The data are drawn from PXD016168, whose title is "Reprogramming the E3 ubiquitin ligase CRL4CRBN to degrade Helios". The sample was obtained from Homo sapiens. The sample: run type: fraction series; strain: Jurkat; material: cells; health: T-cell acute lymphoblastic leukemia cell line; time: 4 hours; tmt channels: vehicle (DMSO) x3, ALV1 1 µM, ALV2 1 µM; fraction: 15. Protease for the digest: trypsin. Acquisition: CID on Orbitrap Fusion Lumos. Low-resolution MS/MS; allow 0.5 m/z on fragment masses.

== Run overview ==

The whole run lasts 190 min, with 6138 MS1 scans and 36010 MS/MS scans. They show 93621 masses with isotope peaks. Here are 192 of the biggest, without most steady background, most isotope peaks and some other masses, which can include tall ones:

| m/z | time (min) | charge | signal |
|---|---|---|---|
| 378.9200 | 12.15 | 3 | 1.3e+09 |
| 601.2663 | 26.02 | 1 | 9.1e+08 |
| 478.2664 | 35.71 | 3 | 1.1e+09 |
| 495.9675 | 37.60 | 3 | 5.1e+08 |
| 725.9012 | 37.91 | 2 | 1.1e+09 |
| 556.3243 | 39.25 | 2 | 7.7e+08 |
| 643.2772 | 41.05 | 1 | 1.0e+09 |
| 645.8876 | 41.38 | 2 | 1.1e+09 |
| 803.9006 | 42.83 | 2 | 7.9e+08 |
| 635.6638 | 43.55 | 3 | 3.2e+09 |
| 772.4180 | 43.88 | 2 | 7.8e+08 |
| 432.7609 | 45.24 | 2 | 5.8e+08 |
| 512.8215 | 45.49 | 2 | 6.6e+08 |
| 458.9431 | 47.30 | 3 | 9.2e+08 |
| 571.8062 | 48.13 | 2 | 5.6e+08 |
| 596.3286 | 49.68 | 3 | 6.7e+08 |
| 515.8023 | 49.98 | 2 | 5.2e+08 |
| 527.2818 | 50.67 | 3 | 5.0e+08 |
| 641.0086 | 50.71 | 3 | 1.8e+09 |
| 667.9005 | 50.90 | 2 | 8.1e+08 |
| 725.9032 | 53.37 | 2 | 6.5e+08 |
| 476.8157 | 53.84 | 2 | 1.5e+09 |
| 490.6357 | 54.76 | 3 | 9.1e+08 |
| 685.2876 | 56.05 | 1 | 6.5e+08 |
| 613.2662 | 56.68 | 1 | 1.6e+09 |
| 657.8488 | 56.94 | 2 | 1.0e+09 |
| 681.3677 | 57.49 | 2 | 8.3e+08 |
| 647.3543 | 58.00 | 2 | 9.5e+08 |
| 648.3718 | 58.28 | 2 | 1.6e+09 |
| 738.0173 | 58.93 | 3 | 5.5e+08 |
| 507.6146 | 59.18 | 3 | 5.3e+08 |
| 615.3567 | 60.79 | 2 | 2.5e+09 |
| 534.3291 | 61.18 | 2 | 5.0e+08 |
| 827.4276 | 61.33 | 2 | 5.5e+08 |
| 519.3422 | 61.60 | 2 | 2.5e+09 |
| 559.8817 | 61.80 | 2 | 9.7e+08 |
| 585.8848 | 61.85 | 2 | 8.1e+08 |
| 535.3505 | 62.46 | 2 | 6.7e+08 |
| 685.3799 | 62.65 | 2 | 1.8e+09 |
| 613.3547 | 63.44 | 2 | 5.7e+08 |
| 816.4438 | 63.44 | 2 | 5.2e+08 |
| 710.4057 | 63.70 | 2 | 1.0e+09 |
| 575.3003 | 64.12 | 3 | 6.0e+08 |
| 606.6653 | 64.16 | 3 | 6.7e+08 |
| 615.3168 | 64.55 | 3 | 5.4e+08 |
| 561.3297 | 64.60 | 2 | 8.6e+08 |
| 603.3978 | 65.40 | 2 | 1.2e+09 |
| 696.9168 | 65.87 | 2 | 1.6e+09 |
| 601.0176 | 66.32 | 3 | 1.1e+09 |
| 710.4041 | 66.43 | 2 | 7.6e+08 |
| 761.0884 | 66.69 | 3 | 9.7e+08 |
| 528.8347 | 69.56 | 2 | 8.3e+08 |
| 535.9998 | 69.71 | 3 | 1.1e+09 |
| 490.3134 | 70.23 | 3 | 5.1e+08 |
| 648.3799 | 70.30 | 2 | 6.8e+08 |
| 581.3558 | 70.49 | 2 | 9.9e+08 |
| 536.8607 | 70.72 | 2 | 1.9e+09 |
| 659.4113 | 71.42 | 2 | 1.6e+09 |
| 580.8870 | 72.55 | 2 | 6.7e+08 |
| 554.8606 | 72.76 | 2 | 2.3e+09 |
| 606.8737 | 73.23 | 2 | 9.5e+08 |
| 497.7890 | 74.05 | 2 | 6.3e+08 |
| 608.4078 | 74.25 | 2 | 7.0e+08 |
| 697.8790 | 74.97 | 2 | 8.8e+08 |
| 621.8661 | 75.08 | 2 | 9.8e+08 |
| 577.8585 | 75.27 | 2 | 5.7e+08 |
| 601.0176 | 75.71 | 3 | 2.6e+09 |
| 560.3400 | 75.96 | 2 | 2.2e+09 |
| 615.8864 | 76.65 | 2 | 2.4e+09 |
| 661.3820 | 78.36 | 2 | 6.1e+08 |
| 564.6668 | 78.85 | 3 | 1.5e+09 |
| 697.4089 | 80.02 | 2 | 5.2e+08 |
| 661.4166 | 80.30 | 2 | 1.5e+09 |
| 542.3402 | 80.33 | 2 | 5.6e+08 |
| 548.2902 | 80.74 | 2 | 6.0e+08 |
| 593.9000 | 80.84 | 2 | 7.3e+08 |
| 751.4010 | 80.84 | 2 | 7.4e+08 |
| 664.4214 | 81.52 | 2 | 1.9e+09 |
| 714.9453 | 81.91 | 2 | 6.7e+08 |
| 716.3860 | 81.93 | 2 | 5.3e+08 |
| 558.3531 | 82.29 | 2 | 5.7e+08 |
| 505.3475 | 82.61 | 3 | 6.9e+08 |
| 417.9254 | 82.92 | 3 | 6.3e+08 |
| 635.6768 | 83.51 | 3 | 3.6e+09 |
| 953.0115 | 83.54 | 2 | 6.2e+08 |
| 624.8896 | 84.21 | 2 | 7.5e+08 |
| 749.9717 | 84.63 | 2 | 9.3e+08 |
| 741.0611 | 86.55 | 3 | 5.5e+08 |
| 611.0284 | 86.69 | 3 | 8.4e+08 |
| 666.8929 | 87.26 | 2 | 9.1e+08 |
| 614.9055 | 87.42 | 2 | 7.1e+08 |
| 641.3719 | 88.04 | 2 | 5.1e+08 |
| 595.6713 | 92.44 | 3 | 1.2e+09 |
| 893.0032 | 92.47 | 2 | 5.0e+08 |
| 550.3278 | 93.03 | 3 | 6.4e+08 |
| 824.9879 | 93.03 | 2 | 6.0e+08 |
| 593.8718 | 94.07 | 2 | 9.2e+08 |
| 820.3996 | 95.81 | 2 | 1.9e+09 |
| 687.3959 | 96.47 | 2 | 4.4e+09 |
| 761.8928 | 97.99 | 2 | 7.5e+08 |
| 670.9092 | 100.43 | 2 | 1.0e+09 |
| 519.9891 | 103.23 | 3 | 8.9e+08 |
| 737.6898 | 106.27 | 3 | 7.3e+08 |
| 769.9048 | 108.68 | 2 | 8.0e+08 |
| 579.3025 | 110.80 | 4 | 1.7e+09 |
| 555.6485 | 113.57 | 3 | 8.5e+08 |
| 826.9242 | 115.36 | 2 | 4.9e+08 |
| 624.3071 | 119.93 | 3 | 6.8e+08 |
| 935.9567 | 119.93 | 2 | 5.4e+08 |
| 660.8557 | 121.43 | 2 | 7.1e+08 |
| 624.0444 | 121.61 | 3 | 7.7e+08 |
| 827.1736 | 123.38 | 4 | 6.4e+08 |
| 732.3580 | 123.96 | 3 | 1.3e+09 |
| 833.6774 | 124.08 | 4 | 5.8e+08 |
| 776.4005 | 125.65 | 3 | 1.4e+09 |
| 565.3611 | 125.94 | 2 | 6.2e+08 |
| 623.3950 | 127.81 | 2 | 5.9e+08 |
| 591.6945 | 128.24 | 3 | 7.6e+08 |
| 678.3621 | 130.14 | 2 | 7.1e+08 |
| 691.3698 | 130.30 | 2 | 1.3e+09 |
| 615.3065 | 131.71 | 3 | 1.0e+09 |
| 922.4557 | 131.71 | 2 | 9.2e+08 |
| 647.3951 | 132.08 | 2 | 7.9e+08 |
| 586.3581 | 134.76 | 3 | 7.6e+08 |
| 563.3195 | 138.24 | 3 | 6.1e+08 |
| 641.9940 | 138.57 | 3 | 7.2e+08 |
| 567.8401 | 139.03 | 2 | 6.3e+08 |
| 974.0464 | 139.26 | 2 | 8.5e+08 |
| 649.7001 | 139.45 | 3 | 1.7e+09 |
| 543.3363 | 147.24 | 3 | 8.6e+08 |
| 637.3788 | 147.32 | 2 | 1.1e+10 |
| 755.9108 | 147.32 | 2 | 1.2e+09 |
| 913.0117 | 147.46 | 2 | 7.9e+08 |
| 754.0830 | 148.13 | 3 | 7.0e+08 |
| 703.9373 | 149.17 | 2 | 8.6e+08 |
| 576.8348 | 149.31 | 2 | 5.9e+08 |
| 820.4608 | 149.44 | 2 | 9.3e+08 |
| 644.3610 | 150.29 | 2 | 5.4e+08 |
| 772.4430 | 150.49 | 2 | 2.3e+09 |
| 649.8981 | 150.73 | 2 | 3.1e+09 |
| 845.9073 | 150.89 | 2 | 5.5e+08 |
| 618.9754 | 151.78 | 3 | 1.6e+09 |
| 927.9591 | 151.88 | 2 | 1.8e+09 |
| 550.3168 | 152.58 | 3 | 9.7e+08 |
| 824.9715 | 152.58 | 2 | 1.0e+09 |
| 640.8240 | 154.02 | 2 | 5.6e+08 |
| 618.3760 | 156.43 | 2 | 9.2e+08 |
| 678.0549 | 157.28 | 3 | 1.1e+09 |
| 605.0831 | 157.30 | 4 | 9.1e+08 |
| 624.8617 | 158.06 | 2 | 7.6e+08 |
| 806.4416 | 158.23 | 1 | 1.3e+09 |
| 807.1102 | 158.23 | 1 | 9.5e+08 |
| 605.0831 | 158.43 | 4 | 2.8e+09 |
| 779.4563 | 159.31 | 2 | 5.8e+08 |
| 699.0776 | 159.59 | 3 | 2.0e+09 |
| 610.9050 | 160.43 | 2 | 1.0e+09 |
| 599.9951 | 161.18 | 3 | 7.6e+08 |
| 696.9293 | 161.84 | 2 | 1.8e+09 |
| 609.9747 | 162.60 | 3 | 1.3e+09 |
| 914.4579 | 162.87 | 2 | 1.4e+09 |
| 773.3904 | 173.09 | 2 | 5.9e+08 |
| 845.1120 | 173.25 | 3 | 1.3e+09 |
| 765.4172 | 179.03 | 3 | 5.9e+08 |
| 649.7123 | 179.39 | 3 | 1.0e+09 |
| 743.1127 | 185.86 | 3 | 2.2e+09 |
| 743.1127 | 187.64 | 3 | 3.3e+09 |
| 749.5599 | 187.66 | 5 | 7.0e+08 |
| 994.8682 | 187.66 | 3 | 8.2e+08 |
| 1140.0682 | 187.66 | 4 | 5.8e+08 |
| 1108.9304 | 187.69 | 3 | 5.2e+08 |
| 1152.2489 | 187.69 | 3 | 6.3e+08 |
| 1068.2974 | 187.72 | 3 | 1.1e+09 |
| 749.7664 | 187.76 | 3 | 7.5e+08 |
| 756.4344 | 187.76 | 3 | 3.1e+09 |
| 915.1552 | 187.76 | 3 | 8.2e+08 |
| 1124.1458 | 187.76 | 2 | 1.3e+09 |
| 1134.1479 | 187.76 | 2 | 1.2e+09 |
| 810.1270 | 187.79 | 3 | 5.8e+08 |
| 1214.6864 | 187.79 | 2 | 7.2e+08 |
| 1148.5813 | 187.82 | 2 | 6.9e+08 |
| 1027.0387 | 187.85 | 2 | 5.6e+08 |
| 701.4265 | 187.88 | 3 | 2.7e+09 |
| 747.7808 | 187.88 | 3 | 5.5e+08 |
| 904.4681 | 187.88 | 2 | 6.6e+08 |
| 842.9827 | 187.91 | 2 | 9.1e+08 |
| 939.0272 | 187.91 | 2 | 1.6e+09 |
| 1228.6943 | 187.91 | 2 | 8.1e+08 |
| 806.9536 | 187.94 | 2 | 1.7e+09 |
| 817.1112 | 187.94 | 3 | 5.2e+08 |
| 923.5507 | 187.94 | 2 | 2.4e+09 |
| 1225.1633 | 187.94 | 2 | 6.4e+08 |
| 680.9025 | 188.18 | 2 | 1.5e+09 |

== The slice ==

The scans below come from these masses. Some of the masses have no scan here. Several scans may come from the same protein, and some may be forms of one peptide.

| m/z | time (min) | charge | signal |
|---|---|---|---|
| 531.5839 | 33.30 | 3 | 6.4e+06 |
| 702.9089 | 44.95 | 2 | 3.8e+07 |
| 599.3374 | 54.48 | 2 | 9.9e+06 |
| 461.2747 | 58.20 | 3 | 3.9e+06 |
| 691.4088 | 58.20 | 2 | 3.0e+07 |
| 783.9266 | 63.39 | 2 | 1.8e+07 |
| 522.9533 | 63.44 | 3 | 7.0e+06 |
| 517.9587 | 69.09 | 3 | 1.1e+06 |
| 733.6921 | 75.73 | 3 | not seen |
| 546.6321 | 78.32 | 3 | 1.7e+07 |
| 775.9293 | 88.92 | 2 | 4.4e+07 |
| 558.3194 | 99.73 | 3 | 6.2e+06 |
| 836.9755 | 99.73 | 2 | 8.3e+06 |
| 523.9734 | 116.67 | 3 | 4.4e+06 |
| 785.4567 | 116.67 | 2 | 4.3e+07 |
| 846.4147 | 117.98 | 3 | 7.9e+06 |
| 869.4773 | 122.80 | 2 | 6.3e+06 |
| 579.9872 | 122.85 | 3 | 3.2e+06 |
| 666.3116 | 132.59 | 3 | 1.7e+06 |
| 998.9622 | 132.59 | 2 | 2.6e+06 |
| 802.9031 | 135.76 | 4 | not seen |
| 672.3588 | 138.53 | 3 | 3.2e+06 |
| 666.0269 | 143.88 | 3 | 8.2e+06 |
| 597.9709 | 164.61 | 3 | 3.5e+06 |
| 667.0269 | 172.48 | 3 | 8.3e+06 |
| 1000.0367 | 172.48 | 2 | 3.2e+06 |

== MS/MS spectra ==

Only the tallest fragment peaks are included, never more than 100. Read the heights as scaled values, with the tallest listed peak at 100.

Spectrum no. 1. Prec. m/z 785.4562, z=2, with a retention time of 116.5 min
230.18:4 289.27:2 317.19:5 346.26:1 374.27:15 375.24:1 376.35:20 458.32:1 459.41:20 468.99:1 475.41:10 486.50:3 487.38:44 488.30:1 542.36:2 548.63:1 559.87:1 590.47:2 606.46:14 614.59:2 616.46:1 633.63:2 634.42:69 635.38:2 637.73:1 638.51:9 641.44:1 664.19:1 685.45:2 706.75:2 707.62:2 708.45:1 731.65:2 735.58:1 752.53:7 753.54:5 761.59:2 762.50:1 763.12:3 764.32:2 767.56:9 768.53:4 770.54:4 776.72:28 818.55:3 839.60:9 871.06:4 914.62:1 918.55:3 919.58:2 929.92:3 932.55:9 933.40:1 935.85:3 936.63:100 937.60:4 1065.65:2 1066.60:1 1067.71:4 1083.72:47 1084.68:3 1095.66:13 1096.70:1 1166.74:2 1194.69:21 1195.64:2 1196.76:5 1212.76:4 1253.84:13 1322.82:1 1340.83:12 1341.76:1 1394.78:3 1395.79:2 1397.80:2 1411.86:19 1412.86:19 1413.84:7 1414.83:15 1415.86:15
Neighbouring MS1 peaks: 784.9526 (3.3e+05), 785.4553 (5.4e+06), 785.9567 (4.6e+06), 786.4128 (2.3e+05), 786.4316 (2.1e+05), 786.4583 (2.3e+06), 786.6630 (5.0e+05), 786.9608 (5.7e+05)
Likeliest peptide: (tmt)-SGIFPSNYVK(tmt)
Match probability: 99%
Protein: Intersectin-2 (ITSN2, Q9NZM3)
Fragment ions: 376.35 y(1), 475.41 y(2), 638.51 y(3), 752.53 y(4), 839.60 y(5), 936.63 y(6), 1083.72 y(7), 1196.76 y(8), 1253.84 y(9), 317.19 b(1), 374.27 b(2), 487.38 b(3), 634.42 b(4), 731.65 b(5), 818.55 b(6), 932.55 b(7), 1095.66 b(8), 1194.69 b(9), 918.55 y(6)-18, 459.41 a(3), 606.46 a(4), 1067.71 a(8), 1166.74 a(9), 776.72 parent-18(2+), 375.24 b(2) iso1, 488.30 b(3) iso1, 635.38 b(4) iso1, 933.40 b(7) iso1, 937.60 y(6) iso1, 1084.68 y(7) iso1, 1096.70 b(8) iso1, 1195.64 b(9) iso1

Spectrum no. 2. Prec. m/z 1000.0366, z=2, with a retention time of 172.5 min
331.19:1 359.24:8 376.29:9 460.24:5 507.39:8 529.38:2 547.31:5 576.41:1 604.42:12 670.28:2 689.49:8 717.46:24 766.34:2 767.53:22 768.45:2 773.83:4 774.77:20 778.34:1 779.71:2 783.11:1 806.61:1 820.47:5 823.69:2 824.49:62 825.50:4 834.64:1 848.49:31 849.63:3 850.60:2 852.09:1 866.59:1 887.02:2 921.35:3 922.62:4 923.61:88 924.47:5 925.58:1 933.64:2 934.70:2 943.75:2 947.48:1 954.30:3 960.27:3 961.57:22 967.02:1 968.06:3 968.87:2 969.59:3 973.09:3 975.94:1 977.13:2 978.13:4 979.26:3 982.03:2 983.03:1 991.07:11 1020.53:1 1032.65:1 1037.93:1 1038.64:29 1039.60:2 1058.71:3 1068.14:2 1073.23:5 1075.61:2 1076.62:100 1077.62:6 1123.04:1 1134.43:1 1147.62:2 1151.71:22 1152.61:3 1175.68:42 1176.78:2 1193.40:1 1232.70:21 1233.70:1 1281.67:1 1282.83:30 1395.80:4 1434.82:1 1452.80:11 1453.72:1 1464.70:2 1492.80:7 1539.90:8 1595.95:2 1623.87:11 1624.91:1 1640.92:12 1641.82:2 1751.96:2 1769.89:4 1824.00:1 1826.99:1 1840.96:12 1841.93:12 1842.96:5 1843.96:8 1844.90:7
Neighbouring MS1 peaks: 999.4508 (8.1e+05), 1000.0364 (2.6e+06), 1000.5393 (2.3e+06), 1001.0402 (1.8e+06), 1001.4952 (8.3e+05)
Likeliest peptide: (tmt)-ETSGLMLDVGPYMK(tmt)
Match probability: 99%
Protein: Phospholysine phosphohistidine inorganic pyrophosphate phosphatase (LHPP, Q9H008)
Fragment ions: 376.29 y(1), 507.39 y(2), 767.53 y(4), 824.49 y(5), 923.61 y(6), 1038.64 y(7), 1151.71 y(8), 1282.83 y(9), 1395.80 y(10), 1452.80 y(11), 1539.90 y(12), 1640.92 y(13), 359.24 b(1), 460.24 b(2), 547.31 b(3), 604.42 b(4), 717.46 b(5), 848.49 b(6), 961.57 b(7), 1076.62 b(8), 1175.68 b(9), 1232.70 b(10), 1492.80 b(12), 1623.87 b(13), 1058.71 b(8)-18, 689.49 a(5), 820.47 a(6), 933.64 a(7), 1147.62 a(9), 991.07 parent-18(2+), 768.45 y(4) iso1, 825.50 y(5) iso1, 849.63 b(6) iso1, 924.47 y(6) iso1, 1039.60 y(7) iso1, 1077.62 b(8) iso1, 1152.61 y(8) iso1, 1176.78 b(9) iso1, 1233.70 b(10) iso1, 1453.72 y(11) iso1, 1624.91 b(13) iso1, 1641.82 y(13) iso1

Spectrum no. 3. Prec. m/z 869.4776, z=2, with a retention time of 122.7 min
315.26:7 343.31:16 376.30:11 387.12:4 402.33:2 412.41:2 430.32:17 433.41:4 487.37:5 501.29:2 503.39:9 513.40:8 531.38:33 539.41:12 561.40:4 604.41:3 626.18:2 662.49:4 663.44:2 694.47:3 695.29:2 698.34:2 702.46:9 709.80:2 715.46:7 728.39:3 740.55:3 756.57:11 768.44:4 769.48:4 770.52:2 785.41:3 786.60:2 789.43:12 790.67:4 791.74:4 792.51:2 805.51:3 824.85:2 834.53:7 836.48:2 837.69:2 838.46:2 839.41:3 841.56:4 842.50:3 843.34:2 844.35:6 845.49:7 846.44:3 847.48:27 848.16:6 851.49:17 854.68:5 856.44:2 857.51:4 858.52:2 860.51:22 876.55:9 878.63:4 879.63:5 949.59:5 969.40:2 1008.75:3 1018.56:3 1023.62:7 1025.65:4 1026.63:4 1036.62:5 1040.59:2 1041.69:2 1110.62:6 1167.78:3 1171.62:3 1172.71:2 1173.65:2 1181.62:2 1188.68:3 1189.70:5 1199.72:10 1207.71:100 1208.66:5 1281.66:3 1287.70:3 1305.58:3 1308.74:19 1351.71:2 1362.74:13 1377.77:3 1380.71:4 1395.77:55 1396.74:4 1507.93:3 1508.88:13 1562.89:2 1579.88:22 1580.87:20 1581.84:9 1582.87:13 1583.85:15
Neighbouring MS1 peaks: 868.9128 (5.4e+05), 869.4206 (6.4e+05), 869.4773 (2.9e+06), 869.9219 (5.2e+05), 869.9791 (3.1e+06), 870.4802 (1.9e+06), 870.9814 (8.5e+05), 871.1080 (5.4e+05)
Likeliest peptide: (tmt)-ISTPSFSSYYK(tmt)
Match probability: 99%
Protein: DnaJ homolog subfamily C member 15 (DNAJC15, Q9Y5T4)
Fragment ions: 376.30 y(1), 539.41 y(2), 702.46 y(3), 789.43 y(4), 876.55 y(5), 1023.62 y(6), 1110.62 y(7), 1207.71 y(8), 604.41 y(8)(2+), 1308.74 y(9), 1395.77 y(10), 343.31 b(1), 430.32 b(2), 531.38 b(3), 715.46 b(5), 949.59 b(7), 1036.62 b(8), 1199.72 b(9), 1362.74 b(10), 1189.70 y(8)-18, 1377.77 y(10)-18, 412.41 b(2)-18, 513.40 b(3)-18, 1018.56 b(8)-18, 1181.62 b(9)-18, 315.26 a(1), 402.33 a(2), 503.39 a(3), 834.53 a(6), 860.51 parent-18(2+), 1208.66 y(8) iso1, 1396.74 y(10) iso1

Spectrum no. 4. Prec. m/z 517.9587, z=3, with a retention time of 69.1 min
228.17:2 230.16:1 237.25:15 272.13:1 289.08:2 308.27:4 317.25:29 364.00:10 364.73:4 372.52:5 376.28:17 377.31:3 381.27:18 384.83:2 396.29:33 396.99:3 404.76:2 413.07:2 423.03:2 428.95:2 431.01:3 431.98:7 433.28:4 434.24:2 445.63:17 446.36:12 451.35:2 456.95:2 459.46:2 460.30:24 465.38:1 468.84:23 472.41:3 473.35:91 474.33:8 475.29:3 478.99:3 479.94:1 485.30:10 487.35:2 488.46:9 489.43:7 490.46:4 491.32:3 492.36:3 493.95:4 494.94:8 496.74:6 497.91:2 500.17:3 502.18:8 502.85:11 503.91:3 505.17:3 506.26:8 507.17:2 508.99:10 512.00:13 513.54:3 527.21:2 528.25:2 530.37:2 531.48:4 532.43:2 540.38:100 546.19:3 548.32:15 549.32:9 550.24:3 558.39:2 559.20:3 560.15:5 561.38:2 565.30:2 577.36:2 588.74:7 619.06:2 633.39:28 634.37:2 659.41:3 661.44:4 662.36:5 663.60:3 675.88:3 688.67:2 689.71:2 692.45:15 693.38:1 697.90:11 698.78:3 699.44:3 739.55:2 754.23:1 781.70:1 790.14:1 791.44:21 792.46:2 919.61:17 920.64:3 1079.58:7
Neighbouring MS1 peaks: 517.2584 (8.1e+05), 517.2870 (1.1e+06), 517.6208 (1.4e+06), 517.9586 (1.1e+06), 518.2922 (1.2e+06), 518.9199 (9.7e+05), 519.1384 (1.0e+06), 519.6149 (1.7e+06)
Likeliest peptide: (tmt)-IAYDVQC(cam)PK(tmt)
Match probability: 99%
Protein: Calcium uniporter regulatory subunit MCUb, mitochondrial (MCUB, Q9NWR8)
Fragment ions: 376.28 y(1), 473.35 y(2), 237.25 y(2)(2+), 633.39 y(3), 317.25 y(3)(2+), 381.27 y(4)(2+), 431.01 y(5)(2+), 488.46 y(6)(2+), 692.45 b(4), 791.44 b(5), 396.29 b(5)(2+), 919.61 b(6), 460.30 b(6)(2+), 1079.58 b(7), 540.38 b(7)(2+), 512.00 parent-18(3+), 377.31 y(1) iso1, 474.33 y(2) iso1, 634.37 y(3) iso1, 693.38 b(4) iso1, 792.46 b(5) iso1, 920.64 b(6) iso1

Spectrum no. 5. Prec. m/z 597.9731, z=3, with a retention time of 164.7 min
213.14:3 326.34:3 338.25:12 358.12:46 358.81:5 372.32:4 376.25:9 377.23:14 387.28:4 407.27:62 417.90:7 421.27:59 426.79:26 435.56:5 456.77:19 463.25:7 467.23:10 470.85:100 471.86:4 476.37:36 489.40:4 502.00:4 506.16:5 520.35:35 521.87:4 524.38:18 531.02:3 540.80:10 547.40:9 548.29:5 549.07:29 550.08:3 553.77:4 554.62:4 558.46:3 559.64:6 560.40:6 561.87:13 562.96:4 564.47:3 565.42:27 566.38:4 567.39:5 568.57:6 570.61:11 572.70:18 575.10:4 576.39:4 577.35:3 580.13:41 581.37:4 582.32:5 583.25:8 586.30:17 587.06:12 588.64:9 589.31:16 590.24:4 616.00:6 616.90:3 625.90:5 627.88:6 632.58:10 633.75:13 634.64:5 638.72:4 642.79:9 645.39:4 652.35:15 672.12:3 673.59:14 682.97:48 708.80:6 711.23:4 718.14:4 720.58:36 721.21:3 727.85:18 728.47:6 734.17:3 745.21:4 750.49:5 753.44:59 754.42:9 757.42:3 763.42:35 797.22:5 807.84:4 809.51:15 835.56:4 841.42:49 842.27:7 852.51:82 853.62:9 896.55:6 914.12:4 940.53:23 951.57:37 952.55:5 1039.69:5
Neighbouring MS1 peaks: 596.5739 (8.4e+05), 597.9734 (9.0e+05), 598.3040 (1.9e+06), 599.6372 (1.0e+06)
Likeliest peptide: (tmt)-AYT(ph)PVVVTQWYR
Match probability: 95%
Protein: Cyclin-dependent kinase 11A (CDK11A, Q9UQ88)
Fragment ions: 338.25 y(2), 524.38 y(3), 652.35 y(4), 753.44 y(5), 377.23 y(5)(2+), 852.51 y(6), 426.79 y(6)(2+), 951.57 y(7), 476.37 y(7)(2+), 645.39 b(3), 841.42 b(5), 940.53 b(6), 470.85 b(6)(2+), 1039.69 b(7), 520.35 b(7)(2+), 727.85 b(10)(2+), 809.51 b(11)(2+), 616.00 y(10)-98(2+), 547.40 b(3)-98, 521.87 b(8)-98(2+), 561.87 b(8)-18(2+), 754.42 y(5) iso1, 842.27 b(5) iso1, 853.62 y(6) iso1, 952.55 y(7) iso1

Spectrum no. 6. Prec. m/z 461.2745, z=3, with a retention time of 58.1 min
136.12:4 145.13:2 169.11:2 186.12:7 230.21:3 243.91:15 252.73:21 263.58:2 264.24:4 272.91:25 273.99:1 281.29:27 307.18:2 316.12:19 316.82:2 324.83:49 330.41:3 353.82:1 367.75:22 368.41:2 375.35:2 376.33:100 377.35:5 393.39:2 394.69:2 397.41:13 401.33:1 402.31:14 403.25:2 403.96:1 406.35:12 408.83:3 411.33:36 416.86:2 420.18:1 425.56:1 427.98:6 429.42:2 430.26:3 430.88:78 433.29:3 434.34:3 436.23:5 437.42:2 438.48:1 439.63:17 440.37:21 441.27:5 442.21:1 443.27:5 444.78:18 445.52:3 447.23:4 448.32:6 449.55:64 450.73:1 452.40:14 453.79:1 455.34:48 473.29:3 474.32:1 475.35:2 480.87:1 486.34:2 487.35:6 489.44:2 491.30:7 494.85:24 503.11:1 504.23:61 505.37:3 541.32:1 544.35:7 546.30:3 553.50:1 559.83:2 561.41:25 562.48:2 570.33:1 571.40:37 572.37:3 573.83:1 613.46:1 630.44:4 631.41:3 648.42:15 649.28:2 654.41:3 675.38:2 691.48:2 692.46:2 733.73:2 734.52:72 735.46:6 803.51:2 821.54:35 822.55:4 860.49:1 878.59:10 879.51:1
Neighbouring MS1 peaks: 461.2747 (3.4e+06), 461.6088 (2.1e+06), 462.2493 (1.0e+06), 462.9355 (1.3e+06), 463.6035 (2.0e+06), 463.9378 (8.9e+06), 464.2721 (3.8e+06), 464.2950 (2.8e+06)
Likeliest peptide: (tmt)-VEIYSGQK(tmt)
Match probability: 99%
Protein: Protein zwilch homolog (ZWILCH, Q9H900)
Fragment ions: 376.33 y(1), 252.73 y(2)(2+), 561.41 y(3), 281.29 y(3)(2+), 648.42 y(4), 324.83 y(4)(2+), 406.35 y(5)(2+), 571.40 b(3), 734.52 b(4), 367.75 b(4)(2+), 821.54 b(5), 411.33 b(5)(2+), 878.59 b(6), 439.63 b(6)(2+), 487.35 y(2)-17, 544.35 y(3)-17, 630.44 y(4)-18, 397.41 y(5)-18(2+), 402.31 b(5)-18(2+), 430.88 b(6)-18(2+), 494.85 b(7)-18(2+), 504.23 b(7)(2+) or y(2), 455.34 parent-18(3+), 136.12 immonium Y, 377.35 y(1) iso1, 562.48 y(3) iso1, 572.37 b(3) iso1, 649.28 y(4) iso1, 735.46 b(4) iso1, 822.55 b(5) iso1, 879.51 b(6) iso1

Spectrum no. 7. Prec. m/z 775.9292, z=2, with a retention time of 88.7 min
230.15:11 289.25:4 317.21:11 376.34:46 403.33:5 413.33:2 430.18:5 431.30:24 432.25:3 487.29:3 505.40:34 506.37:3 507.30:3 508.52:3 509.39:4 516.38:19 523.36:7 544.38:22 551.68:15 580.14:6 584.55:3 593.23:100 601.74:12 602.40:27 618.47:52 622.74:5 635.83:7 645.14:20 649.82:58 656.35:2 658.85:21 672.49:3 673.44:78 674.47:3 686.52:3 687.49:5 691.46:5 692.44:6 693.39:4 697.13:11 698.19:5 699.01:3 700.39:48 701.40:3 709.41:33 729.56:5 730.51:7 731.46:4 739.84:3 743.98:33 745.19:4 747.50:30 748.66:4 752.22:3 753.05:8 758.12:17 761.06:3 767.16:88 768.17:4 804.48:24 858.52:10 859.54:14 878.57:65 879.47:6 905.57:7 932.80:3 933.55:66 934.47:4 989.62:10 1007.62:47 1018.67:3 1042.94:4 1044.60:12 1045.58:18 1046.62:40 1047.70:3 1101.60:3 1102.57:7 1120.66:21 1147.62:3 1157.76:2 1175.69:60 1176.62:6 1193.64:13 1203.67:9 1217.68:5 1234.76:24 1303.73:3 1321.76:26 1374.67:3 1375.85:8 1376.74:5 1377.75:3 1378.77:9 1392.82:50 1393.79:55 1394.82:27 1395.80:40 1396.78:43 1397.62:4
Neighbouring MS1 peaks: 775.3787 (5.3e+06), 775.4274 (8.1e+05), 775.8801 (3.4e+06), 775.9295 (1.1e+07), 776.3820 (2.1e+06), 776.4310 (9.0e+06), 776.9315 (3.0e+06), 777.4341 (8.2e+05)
Likeliest peptide: (tmt)-SNLEMEIEK(tmt)
Match probability: 99%
Protein: CD2-associated protein (CD2AP, Q9Y5K6)
Fragment ions: 376.34 y(1), 505.40 y(2), 618.47 y(3), 747.50 y(4), 878.57 y(5), 1007.62 y(6), 1120.66 y(7), 1234.76 y(8), 317.21 b(1), 431.30 b(2), 544.38 b(3), 673.44 b(4), 804.48 b(5), 933.55 b(6), 1046.62 b(7), 1175.69 b(8), 487.29 y(2)-18, 729.56 y(4)-18, 730.51 y(4)-17, 989.62 y(6)-18, 1217.68 y(8)-17, 413.33 b(2)-18, 656.35 b(4)-17, 289.25 a(1), 403.33 a(2), 516.38 a(3), 905.57 a(6), 1147.62 a(8), 767.16 parent-18(2+), 432.25 b(2) iso1, 506.37 y(2) iso1, 674.47 b(4) iso1, 731.46 y(4)-17 iso1, 748.66 y(4) iso1, 879.47 y(5) iso1, 934.47 b(6) iso1, 1047.70 b(7) iso1, 1176.62 b(8) iso1

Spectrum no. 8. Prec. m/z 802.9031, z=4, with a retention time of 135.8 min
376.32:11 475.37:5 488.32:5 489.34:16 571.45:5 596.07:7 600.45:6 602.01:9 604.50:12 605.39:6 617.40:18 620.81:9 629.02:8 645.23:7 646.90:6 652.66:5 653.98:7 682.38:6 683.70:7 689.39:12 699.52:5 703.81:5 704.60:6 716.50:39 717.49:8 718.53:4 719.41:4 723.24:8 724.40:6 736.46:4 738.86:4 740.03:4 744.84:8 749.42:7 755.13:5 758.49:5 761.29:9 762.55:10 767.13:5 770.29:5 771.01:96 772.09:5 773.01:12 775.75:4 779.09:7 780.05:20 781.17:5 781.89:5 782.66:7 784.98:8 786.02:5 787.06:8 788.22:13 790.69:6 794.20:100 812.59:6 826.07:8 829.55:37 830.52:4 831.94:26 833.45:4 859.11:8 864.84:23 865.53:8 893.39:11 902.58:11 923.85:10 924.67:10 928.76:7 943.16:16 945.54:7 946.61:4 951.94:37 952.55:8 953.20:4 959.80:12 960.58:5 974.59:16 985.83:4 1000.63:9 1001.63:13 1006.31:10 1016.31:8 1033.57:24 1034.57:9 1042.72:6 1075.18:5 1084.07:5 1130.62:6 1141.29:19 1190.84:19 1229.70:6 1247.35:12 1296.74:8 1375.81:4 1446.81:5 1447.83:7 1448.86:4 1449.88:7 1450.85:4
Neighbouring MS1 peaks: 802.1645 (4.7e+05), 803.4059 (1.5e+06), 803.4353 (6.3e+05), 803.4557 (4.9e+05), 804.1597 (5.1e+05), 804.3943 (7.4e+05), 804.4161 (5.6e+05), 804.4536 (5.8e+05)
Likeliest peptide: (tmt)-GVMSPDEYHSGVNNSVYTNVLVQNSLR
Match probability: 99%
Protein: Protein-glucosylgalactosylhydroxylysine glucosidase (PGGHG, Q32M88)
Fragment ions: 489.34 y(4), 617.40 y(5), 716.50 y(6), 829.55 y(7), 1042.72 y(9), 604.50 b(4), 945.54 b(7), 744.84 b(12)(2+), 859.11 b(14)(2+), 902.58 b(15)(2+), 951.94 b(16)(2+), 1033.57 b(17)(2+), 1084.07 b(18)(2+), 1141.29 b(19)(2+), 1190.84 b(20)(2+), 1247.35 b(21)(2+), 1296.74 b(22)(2+), 943.16 b(16)-18(2+), 605.39 b(4) iso1, 717.49 y(6) iso1, 830.52 y(7) iso1, 946.61 b(7) iso1

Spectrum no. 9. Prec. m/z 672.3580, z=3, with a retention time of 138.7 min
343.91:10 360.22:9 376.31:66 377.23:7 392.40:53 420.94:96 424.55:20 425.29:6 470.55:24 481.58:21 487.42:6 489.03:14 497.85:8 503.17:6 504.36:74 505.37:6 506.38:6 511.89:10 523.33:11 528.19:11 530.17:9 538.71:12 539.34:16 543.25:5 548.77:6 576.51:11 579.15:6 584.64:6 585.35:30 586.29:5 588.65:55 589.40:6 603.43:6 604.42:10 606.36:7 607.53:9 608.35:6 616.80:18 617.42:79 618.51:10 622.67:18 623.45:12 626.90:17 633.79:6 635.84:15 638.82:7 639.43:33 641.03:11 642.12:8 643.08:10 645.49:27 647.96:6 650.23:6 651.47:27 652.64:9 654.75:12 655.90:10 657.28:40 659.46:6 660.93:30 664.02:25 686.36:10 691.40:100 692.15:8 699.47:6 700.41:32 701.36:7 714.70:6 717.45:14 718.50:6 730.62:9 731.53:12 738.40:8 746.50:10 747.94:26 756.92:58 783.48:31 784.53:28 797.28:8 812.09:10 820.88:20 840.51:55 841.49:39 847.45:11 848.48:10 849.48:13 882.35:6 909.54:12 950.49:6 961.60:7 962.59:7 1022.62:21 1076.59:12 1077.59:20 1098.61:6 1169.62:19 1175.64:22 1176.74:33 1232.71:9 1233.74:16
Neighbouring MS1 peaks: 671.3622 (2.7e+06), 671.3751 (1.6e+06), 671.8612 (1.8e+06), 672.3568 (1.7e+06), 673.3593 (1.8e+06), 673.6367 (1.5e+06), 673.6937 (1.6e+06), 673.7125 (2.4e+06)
Compared with scan 2, this peptide measures about 15.99 Da heavier. Recurring here: scan 2's b(4), b(5), b(7), b(8), b(9), b(10) and y(1). Shifted by that mass: that scan's y(2) to 523.33, y(4) to 783.48, y(5) to 840.51.
Likeliest peptide: (tmt)-ETSGLMLDVGPYM(ox)K(tmt)
Match probability: 99%
Protein: Phospholysine phosphohistidine inorganic pyrophosphate phosphatase (LHPP, Q9H008)
Fragment ions: 376.31 y(1), 523.33 y(2), 686.36 y(3), 343.91 y(3)(2+), 783.48 y(4), 392.40 y(4)(2+), 840.51 y(5), 420.94 y(5)(2+), 528.19 y(7)(2+), 584.64 y(8)(2+), 604.42 b(4), 717.45 b(5), 961.60 b(7), 481.58 b(7)(2+), 1076.59 b(8), 1175.64 b(9), 588.65 b(9)(2+), 1232.71 b(10), 616.80 b(10)(2+), 699.47 b(5)-18, 377.23 y(1) iso1, 718.50 b(5) iso1

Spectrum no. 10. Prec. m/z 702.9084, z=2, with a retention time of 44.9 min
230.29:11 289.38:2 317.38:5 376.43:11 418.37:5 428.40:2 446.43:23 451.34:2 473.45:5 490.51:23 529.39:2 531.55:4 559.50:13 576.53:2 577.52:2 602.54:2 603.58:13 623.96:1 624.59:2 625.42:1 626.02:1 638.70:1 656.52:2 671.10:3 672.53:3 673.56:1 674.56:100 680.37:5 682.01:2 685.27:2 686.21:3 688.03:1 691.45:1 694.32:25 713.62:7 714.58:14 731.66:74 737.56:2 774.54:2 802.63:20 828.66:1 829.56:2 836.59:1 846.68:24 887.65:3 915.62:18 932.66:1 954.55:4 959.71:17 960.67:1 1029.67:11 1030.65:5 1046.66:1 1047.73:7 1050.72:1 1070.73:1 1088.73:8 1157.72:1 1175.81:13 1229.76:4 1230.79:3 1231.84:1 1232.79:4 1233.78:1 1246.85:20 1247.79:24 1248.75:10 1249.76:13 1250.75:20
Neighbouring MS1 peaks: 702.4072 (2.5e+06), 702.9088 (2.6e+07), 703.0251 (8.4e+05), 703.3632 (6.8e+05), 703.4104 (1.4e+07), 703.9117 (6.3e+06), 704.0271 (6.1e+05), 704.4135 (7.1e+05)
Likeliest peptide: (tmt)-SEIDQINK(tmt)
Match probability: 99%
Protein: Cyclin-dependent kinase 11A (CDK11A, Q9UQ88) (or a close relative)
Fragment ions: 376.43 y(1), 490.51 y(2), 603.58 y(3), 731.66 y(4), 846.68 y(5), 959.71 y(6), 1088.73 y(7), 317.38 b(1), 446.43 b(2), 559.50 b(3), 674.56 b(4), 802.63 b(5), 915.62 b(6), 1029.67 b(7), 473.45 y(2)-17, 713.62 y(4)-18, 714.58 y(4)-17, 418.37 a(2), 531.55 a(3), 774.54 a(5), 887.65 a(6), 694.32 parent-18(2+), 960.67 y(6) iso1, 1030.65 b(7) iso1

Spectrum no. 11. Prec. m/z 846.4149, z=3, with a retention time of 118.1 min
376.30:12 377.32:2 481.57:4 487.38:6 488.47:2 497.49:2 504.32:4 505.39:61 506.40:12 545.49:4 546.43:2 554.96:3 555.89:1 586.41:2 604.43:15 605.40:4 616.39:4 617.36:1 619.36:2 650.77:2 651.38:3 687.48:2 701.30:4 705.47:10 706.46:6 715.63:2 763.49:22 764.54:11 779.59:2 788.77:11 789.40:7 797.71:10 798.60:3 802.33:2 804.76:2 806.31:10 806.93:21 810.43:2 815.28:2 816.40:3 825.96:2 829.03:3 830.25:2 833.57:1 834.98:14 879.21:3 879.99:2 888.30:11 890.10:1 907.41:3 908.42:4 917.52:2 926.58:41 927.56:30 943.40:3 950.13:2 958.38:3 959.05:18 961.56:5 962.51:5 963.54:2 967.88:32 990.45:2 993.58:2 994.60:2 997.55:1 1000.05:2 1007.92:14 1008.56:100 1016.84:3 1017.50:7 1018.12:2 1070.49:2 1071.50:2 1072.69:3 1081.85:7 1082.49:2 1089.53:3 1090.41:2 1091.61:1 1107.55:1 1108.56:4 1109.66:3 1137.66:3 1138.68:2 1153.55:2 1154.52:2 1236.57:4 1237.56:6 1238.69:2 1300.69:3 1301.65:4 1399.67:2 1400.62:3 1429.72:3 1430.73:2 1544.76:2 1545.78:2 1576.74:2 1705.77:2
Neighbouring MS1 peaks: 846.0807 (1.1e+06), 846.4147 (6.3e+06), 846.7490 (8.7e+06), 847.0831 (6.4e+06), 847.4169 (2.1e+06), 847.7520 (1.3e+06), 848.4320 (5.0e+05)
Likeliest peptide: (tmt)-TDVAFYPNYEDC(cam)QTVEK(tmt)
Match probability: 99%
Protein: Trafficking protein particle complex subunit 9 (TRAPPC9, Q96Q05)
Fragment ions: 376.30 y(1), 505.39 y(2), 604.43 y(3), 705.47 y(4), 993.58 y(6), 1108.56 y(7), 554.96 y(7)(2+), 1237.56 y(8), 619.36 y(8)(2+), 1400.62 y(9), 806.31 y(11)(2+), 888.30 y(12)(2+), 961.56 y(13)(2+), 545.49 b(3), 616.39 b(4), 763.49 b(5), 926.58 b(6), 1137.66 b(8), 1300.69 b(9), 650.77 b(9)(2+), 1429.72 b(10), 715.63 b(10)(2+), 1544.76 b(11), 967.88 b(14)(2+), 487.38 y(2)-18, 687.48 y(4)-18, 1007.92 b(15)-18(2+), 1072.69 b(16)-18(2+), 377.32 y(1) iso1, 488.47 y(2)-18 iso1, 506.40 y(2) iso1, 605.40 y(3) iso1, 617.36 b(4) iso1, 764.54 b(5) iso1, 927.56 b(6) iso1, 1109.66 y(7) iso1, 1138.68 b(8) iso1, 1238.69 y(8) iso1, 1430.73 b(10) iso1, 1545.78 b(11) iso1

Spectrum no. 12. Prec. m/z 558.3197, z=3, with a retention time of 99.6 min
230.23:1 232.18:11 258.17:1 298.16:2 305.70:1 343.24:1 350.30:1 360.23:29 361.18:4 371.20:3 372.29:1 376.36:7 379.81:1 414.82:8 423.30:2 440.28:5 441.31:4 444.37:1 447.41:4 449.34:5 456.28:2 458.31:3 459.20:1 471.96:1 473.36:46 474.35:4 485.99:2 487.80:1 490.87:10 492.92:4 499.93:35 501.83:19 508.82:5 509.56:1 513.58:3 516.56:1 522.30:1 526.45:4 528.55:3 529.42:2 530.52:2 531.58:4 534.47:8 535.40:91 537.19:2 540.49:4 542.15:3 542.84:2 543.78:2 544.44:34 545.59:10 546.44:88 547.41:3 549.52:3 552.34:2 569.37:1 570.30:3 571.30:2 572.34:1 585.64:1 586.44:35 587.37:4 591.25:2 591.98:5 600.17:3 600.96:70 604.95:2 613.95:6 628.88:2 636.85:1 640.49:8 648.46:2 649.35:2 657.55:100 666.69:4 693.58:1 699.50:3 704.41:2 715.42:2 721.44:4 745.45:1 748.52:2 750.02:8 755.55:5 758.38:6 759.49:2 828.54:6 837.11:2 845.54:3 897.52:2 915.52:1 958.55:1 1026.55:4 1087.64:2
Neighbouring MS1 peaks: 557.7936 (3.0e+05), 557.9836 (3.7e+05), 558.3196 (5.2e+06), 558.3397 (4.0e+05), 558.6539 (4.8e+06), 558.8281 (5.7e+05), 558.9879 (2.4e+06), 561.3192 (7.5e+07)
Likeliest peptide: (tmt)-TISPAESTALLQGR
Match probability: 99%
Protein: Centromere protein C (CENPC, Q03188)
Fragment ions: 232.18 y(2), 360.23 y(3), 473.36 y(4), 586.44 y(5), 845.54 y(8), 423.30 y(8)(2+), 699.50 b(5), 828.54 b(6), 458.31 b(7)(2+), 508.82 b(8)(2+), 544.44 b(9)(2+), 600.96 b(10)(2+), 721.44 b(12)(2+), 750.02 b(13)(2+), 456.28 y(4)-17, 640.49 y(6)-17, 499.93 b(8)-18(2+), 535.40 b(9)-18(2+), 657.55 y(6) or b(11)(2+), 361.18 y(3) iso1, 474.35 y(4) iso1, 587.37 y(5) iso1

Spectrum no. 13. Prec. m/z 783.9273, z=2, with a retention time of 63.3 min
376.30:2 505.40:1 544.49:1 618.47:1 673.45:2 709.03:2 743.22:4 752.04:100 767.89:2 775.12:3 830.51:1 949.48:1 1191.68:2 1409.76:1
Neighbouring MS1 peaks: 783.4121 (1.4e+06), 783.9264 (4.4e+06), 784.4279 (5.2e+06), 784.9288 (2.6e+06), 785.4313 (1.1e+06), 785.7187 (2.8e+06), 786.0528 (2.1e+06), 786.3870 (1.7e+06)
Relative to scan 7, the neutral mass is about 16.00 Da heavier. The peaks in common include that scan's b(3), b(4), y(1), y(2) and y(3). Moved by the same mass: that scan's b(6) to 949.48, b(8) to 1191.68.
Likeliest peptide: (tmt)-SNLEM(ox)EIEK(tmt)
Match probability: 90%
Protein: CD2-associated protein (CD2AP, Q9Y5K6)
Fragment ions: 376.30 y(1), 505.40 y(2), 618.47 y(3), 544.49 b(3), 673.45 b(4), 949.48 b(6), 1191.68 b(8), 775.12 parent-18(2+)

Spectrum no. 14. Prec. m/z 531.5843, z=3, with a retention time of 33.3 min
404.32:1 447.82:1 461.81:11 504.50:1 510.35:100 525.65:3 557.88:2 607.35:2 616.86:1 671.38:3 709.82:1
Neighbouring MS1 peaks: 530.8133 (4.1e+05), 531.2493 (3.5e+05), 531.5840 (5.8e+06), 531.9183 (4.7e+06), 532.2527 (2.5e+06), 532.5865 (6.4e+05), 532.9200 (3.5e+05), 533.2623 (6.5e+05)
Likeliest peptide: (tmt)-RYEEDM(ox)YWR
Match probability: 90%
Protein: Zinc finger RNA-binding protein (ZFR, Q96KR1)
Fragment ions: 671.38 y(4), 461.81 b(5)(2+), 525.65 parent-18(3+)

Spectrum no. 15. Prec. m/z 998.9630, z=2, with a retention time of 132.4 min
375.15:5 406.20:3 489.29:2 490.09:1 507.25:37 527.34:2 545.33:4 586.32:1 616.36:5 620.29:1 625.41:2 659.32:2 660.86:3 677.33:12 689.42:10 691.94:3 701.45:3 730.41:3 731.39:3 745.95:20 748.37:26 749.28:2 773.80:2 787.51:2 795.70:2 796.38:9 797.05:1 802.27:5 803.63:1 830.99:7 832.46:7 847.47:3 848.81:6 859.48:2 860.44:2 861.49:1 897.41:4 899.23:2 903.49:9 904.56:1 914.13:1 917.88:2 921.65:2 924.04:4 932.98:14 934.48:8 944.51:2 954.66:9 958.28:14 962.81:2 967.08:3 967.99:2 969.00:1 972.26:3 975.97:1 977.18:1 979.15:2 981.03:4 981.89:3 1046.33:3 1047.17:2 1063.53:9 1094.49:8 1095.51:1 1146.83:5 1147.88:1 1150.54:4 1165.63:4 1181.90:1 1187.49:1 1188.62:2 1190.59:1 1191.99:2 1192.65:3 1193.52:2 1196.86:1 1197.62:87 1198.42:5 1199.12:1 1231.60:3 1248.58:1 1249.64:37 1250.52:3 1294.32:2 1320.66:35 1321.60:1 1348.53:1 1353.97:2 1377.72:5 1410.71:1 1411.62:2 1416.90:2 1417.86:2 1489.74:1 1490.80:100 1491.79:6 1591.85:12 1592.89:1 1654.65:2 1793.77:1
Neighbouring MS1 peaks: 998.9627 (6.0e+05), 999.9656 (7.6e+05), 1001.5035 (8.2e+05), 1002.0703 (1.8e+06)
Likeliest peptide: (tmt)-LNEDMAC(cam)SVAGITSDAN
Match probability: 99%
Protein: Proteasome subunit alpha type-4 (PSMA4, P25789)
Fragment ions: 406.20 y(4), 507.25 y(5), 620.29 y(6), 677.33 y(7), 748.37 y(8), 847.47 y(9), 934.48 y(10), 1094.49 y(11), 1165.63 y(12), 701.45 b(4), 832.46 b(5), 903.49 b(6), 1063.53 b(7), 1150.54 b(8), 1249.64 b(9), 1320.66 b(10), 1377.72 b(11), 1490.80 b(12), 1591.85 b(13), 489.29 y(5)-18, 730.41 y(8)-18, 731.39 y(8)-17, 1231.60 b(9)-18, 749.28 y(8) iso1, 904.56 b(6) iso1, 1095.51 y(11) iso1, 1250.52 b(9) iso1, 1321.60 b(10) iso1, 1491.79 b(12) iso1, 1592.89 b(13) iso1

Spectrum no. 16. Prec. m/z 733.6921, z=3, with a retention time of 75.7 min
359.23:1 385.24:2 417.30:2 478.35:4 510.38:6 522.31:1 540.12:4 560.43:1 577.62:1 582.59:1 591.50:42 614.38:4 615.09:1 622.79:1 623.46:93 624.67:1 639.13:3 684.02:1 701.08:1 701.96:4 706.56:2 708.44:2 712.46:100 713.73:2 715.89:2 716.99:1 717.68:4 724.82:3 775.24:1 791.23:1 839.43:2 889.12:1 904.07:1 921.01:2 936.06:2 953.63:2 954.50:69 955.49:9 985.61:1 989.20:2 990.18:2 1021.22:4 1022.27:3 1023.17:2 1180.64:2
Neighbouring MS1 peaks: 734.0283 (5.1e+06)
Likeliest peptide: (tmt)-EYWMDPEGEM(ox)K(tmt)PGR
Match probability: 99%
Protein: Activated RNA polymerase II transcriptional coactivator p15 (SUB1, P53999)
Fragment ions: 510.38 y(7)(2+), 623.46 y(9)(2+), 921.01 y(13)(2+), 708.44 b(3), 954.50 b(5), 1180.64 b(7), 936.06 b(11)(2+), 955.49 b(5) iso1

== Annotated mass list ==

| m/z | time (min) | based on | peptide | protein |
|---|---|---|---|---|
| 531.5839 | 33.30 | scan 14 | (tmt)-RYEEDM(ox)YWR | ZFR |
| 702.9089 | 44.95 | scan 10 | (tmt)-SEIDQINK(tmt) | CDK11A (or a close relative) |
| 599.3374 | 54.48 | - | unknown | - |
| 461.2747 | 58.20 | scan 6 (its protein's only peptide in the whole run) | (tmt)-VEIYSGQK(tmt) | ZWILCH (rests on one peptide) |
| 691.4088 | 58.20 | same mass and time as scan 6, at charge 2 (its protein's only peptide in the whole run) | (tmt)-VEIYSGQK(tmt) | ZWILCH (rests on one peptide) |
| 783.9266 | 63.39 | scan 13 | (tmt)-SNLEM(ox)EIEK(tmt) | CD2AP |
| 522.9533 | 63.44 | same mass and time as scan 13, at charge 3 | (tmt)-SNLEM(ox)EIEK(tmt) | CD2AP |
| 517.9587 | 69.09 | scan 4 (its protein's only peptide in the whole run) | (tmt)-IAYDVQC(cam)PK(tmt) | MCUB (rests on one peptide) |
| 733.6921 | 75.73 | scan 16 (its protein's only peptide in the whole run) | (tmt)-EYWMDPEGEM(ox)K(tmt)PGR | SUB1 (rests on one peptide) |
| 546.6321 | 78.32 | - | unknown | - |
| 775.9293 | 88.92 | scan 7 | (tmt)-SNLEMEIEK(tmt) | CD2AP |
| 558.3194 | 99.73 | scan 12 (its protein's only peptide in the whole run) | (tmt)-TISPAESTALLQGR | CENPC (rests on one peptide) |
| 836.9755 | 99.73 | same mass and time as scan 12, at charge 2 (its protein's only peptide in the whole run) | (tmt)-TISPAESTALLQGR | CENPC (rests on one peptide) |
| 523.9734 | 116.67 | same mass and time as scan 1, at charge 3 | (tmt)-SGIFPSNYVK(tmt) | ITSN2 |
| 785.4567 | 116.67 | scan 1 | (tmt)-SGIFPSNYVK(tmt) | ITSN2 |
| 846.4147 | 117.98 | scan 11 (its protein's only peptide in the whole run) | (tmt)-TDVAFYPNYEDC(cam)QTVEK(tmt) | TRAPPC9 (rests on one peptide) |
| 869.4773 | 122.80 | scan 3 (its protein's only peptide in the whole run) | (tmt)-ISTPSFSSYYK(tmt) | DNAJC15 (rests on one peptide) |
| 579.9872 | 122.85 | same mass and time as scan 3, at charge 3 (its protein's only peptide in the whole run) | (tmt)-ISTPSFSSYYK(tmt) | DNAJC15 (rests on one peptide) |
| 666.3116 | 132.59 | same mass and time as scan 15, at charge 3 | (tmt)-LNEDMAC(cam)SVAGITSDAN | PSMA4 |
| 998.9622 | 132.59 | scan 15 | (tmt)-LNEDMAC(cam)SVAGITSDAN | PSMA4 |
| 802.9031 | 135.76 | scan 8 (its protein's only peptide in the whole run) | (tmt)-GVMSPDEYHSGVNNSVYTNVLVQNSLR | PGGHG (rests on one peptide) |
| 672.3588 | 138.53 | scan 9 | (tmt)-ETSGLMLDVGPYM(ox)K(tmt) | LHPP |
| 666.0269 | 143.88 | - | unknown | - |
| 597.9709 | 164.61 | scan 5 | (tmt)-AYT(ph)PVVVTQWYR | CDK11A |
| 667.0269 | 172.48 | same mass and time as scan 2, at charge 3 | (tmt)-ETSGLMLDVGPYMK(tmt) | LHPP |
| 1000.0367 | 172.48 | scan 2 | (tmt)-ETSGLMLDVGPYMK(tmt) | LHPP |

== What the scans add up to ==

- Scans 5 and 10: 2 peptides of Cyclin-dependent kinase 11A (CDK11A, Q9UQ88). These scans cover residues 581-592 and 630-637 of its 783 residues. 1 of the peptides could also come from a close relative.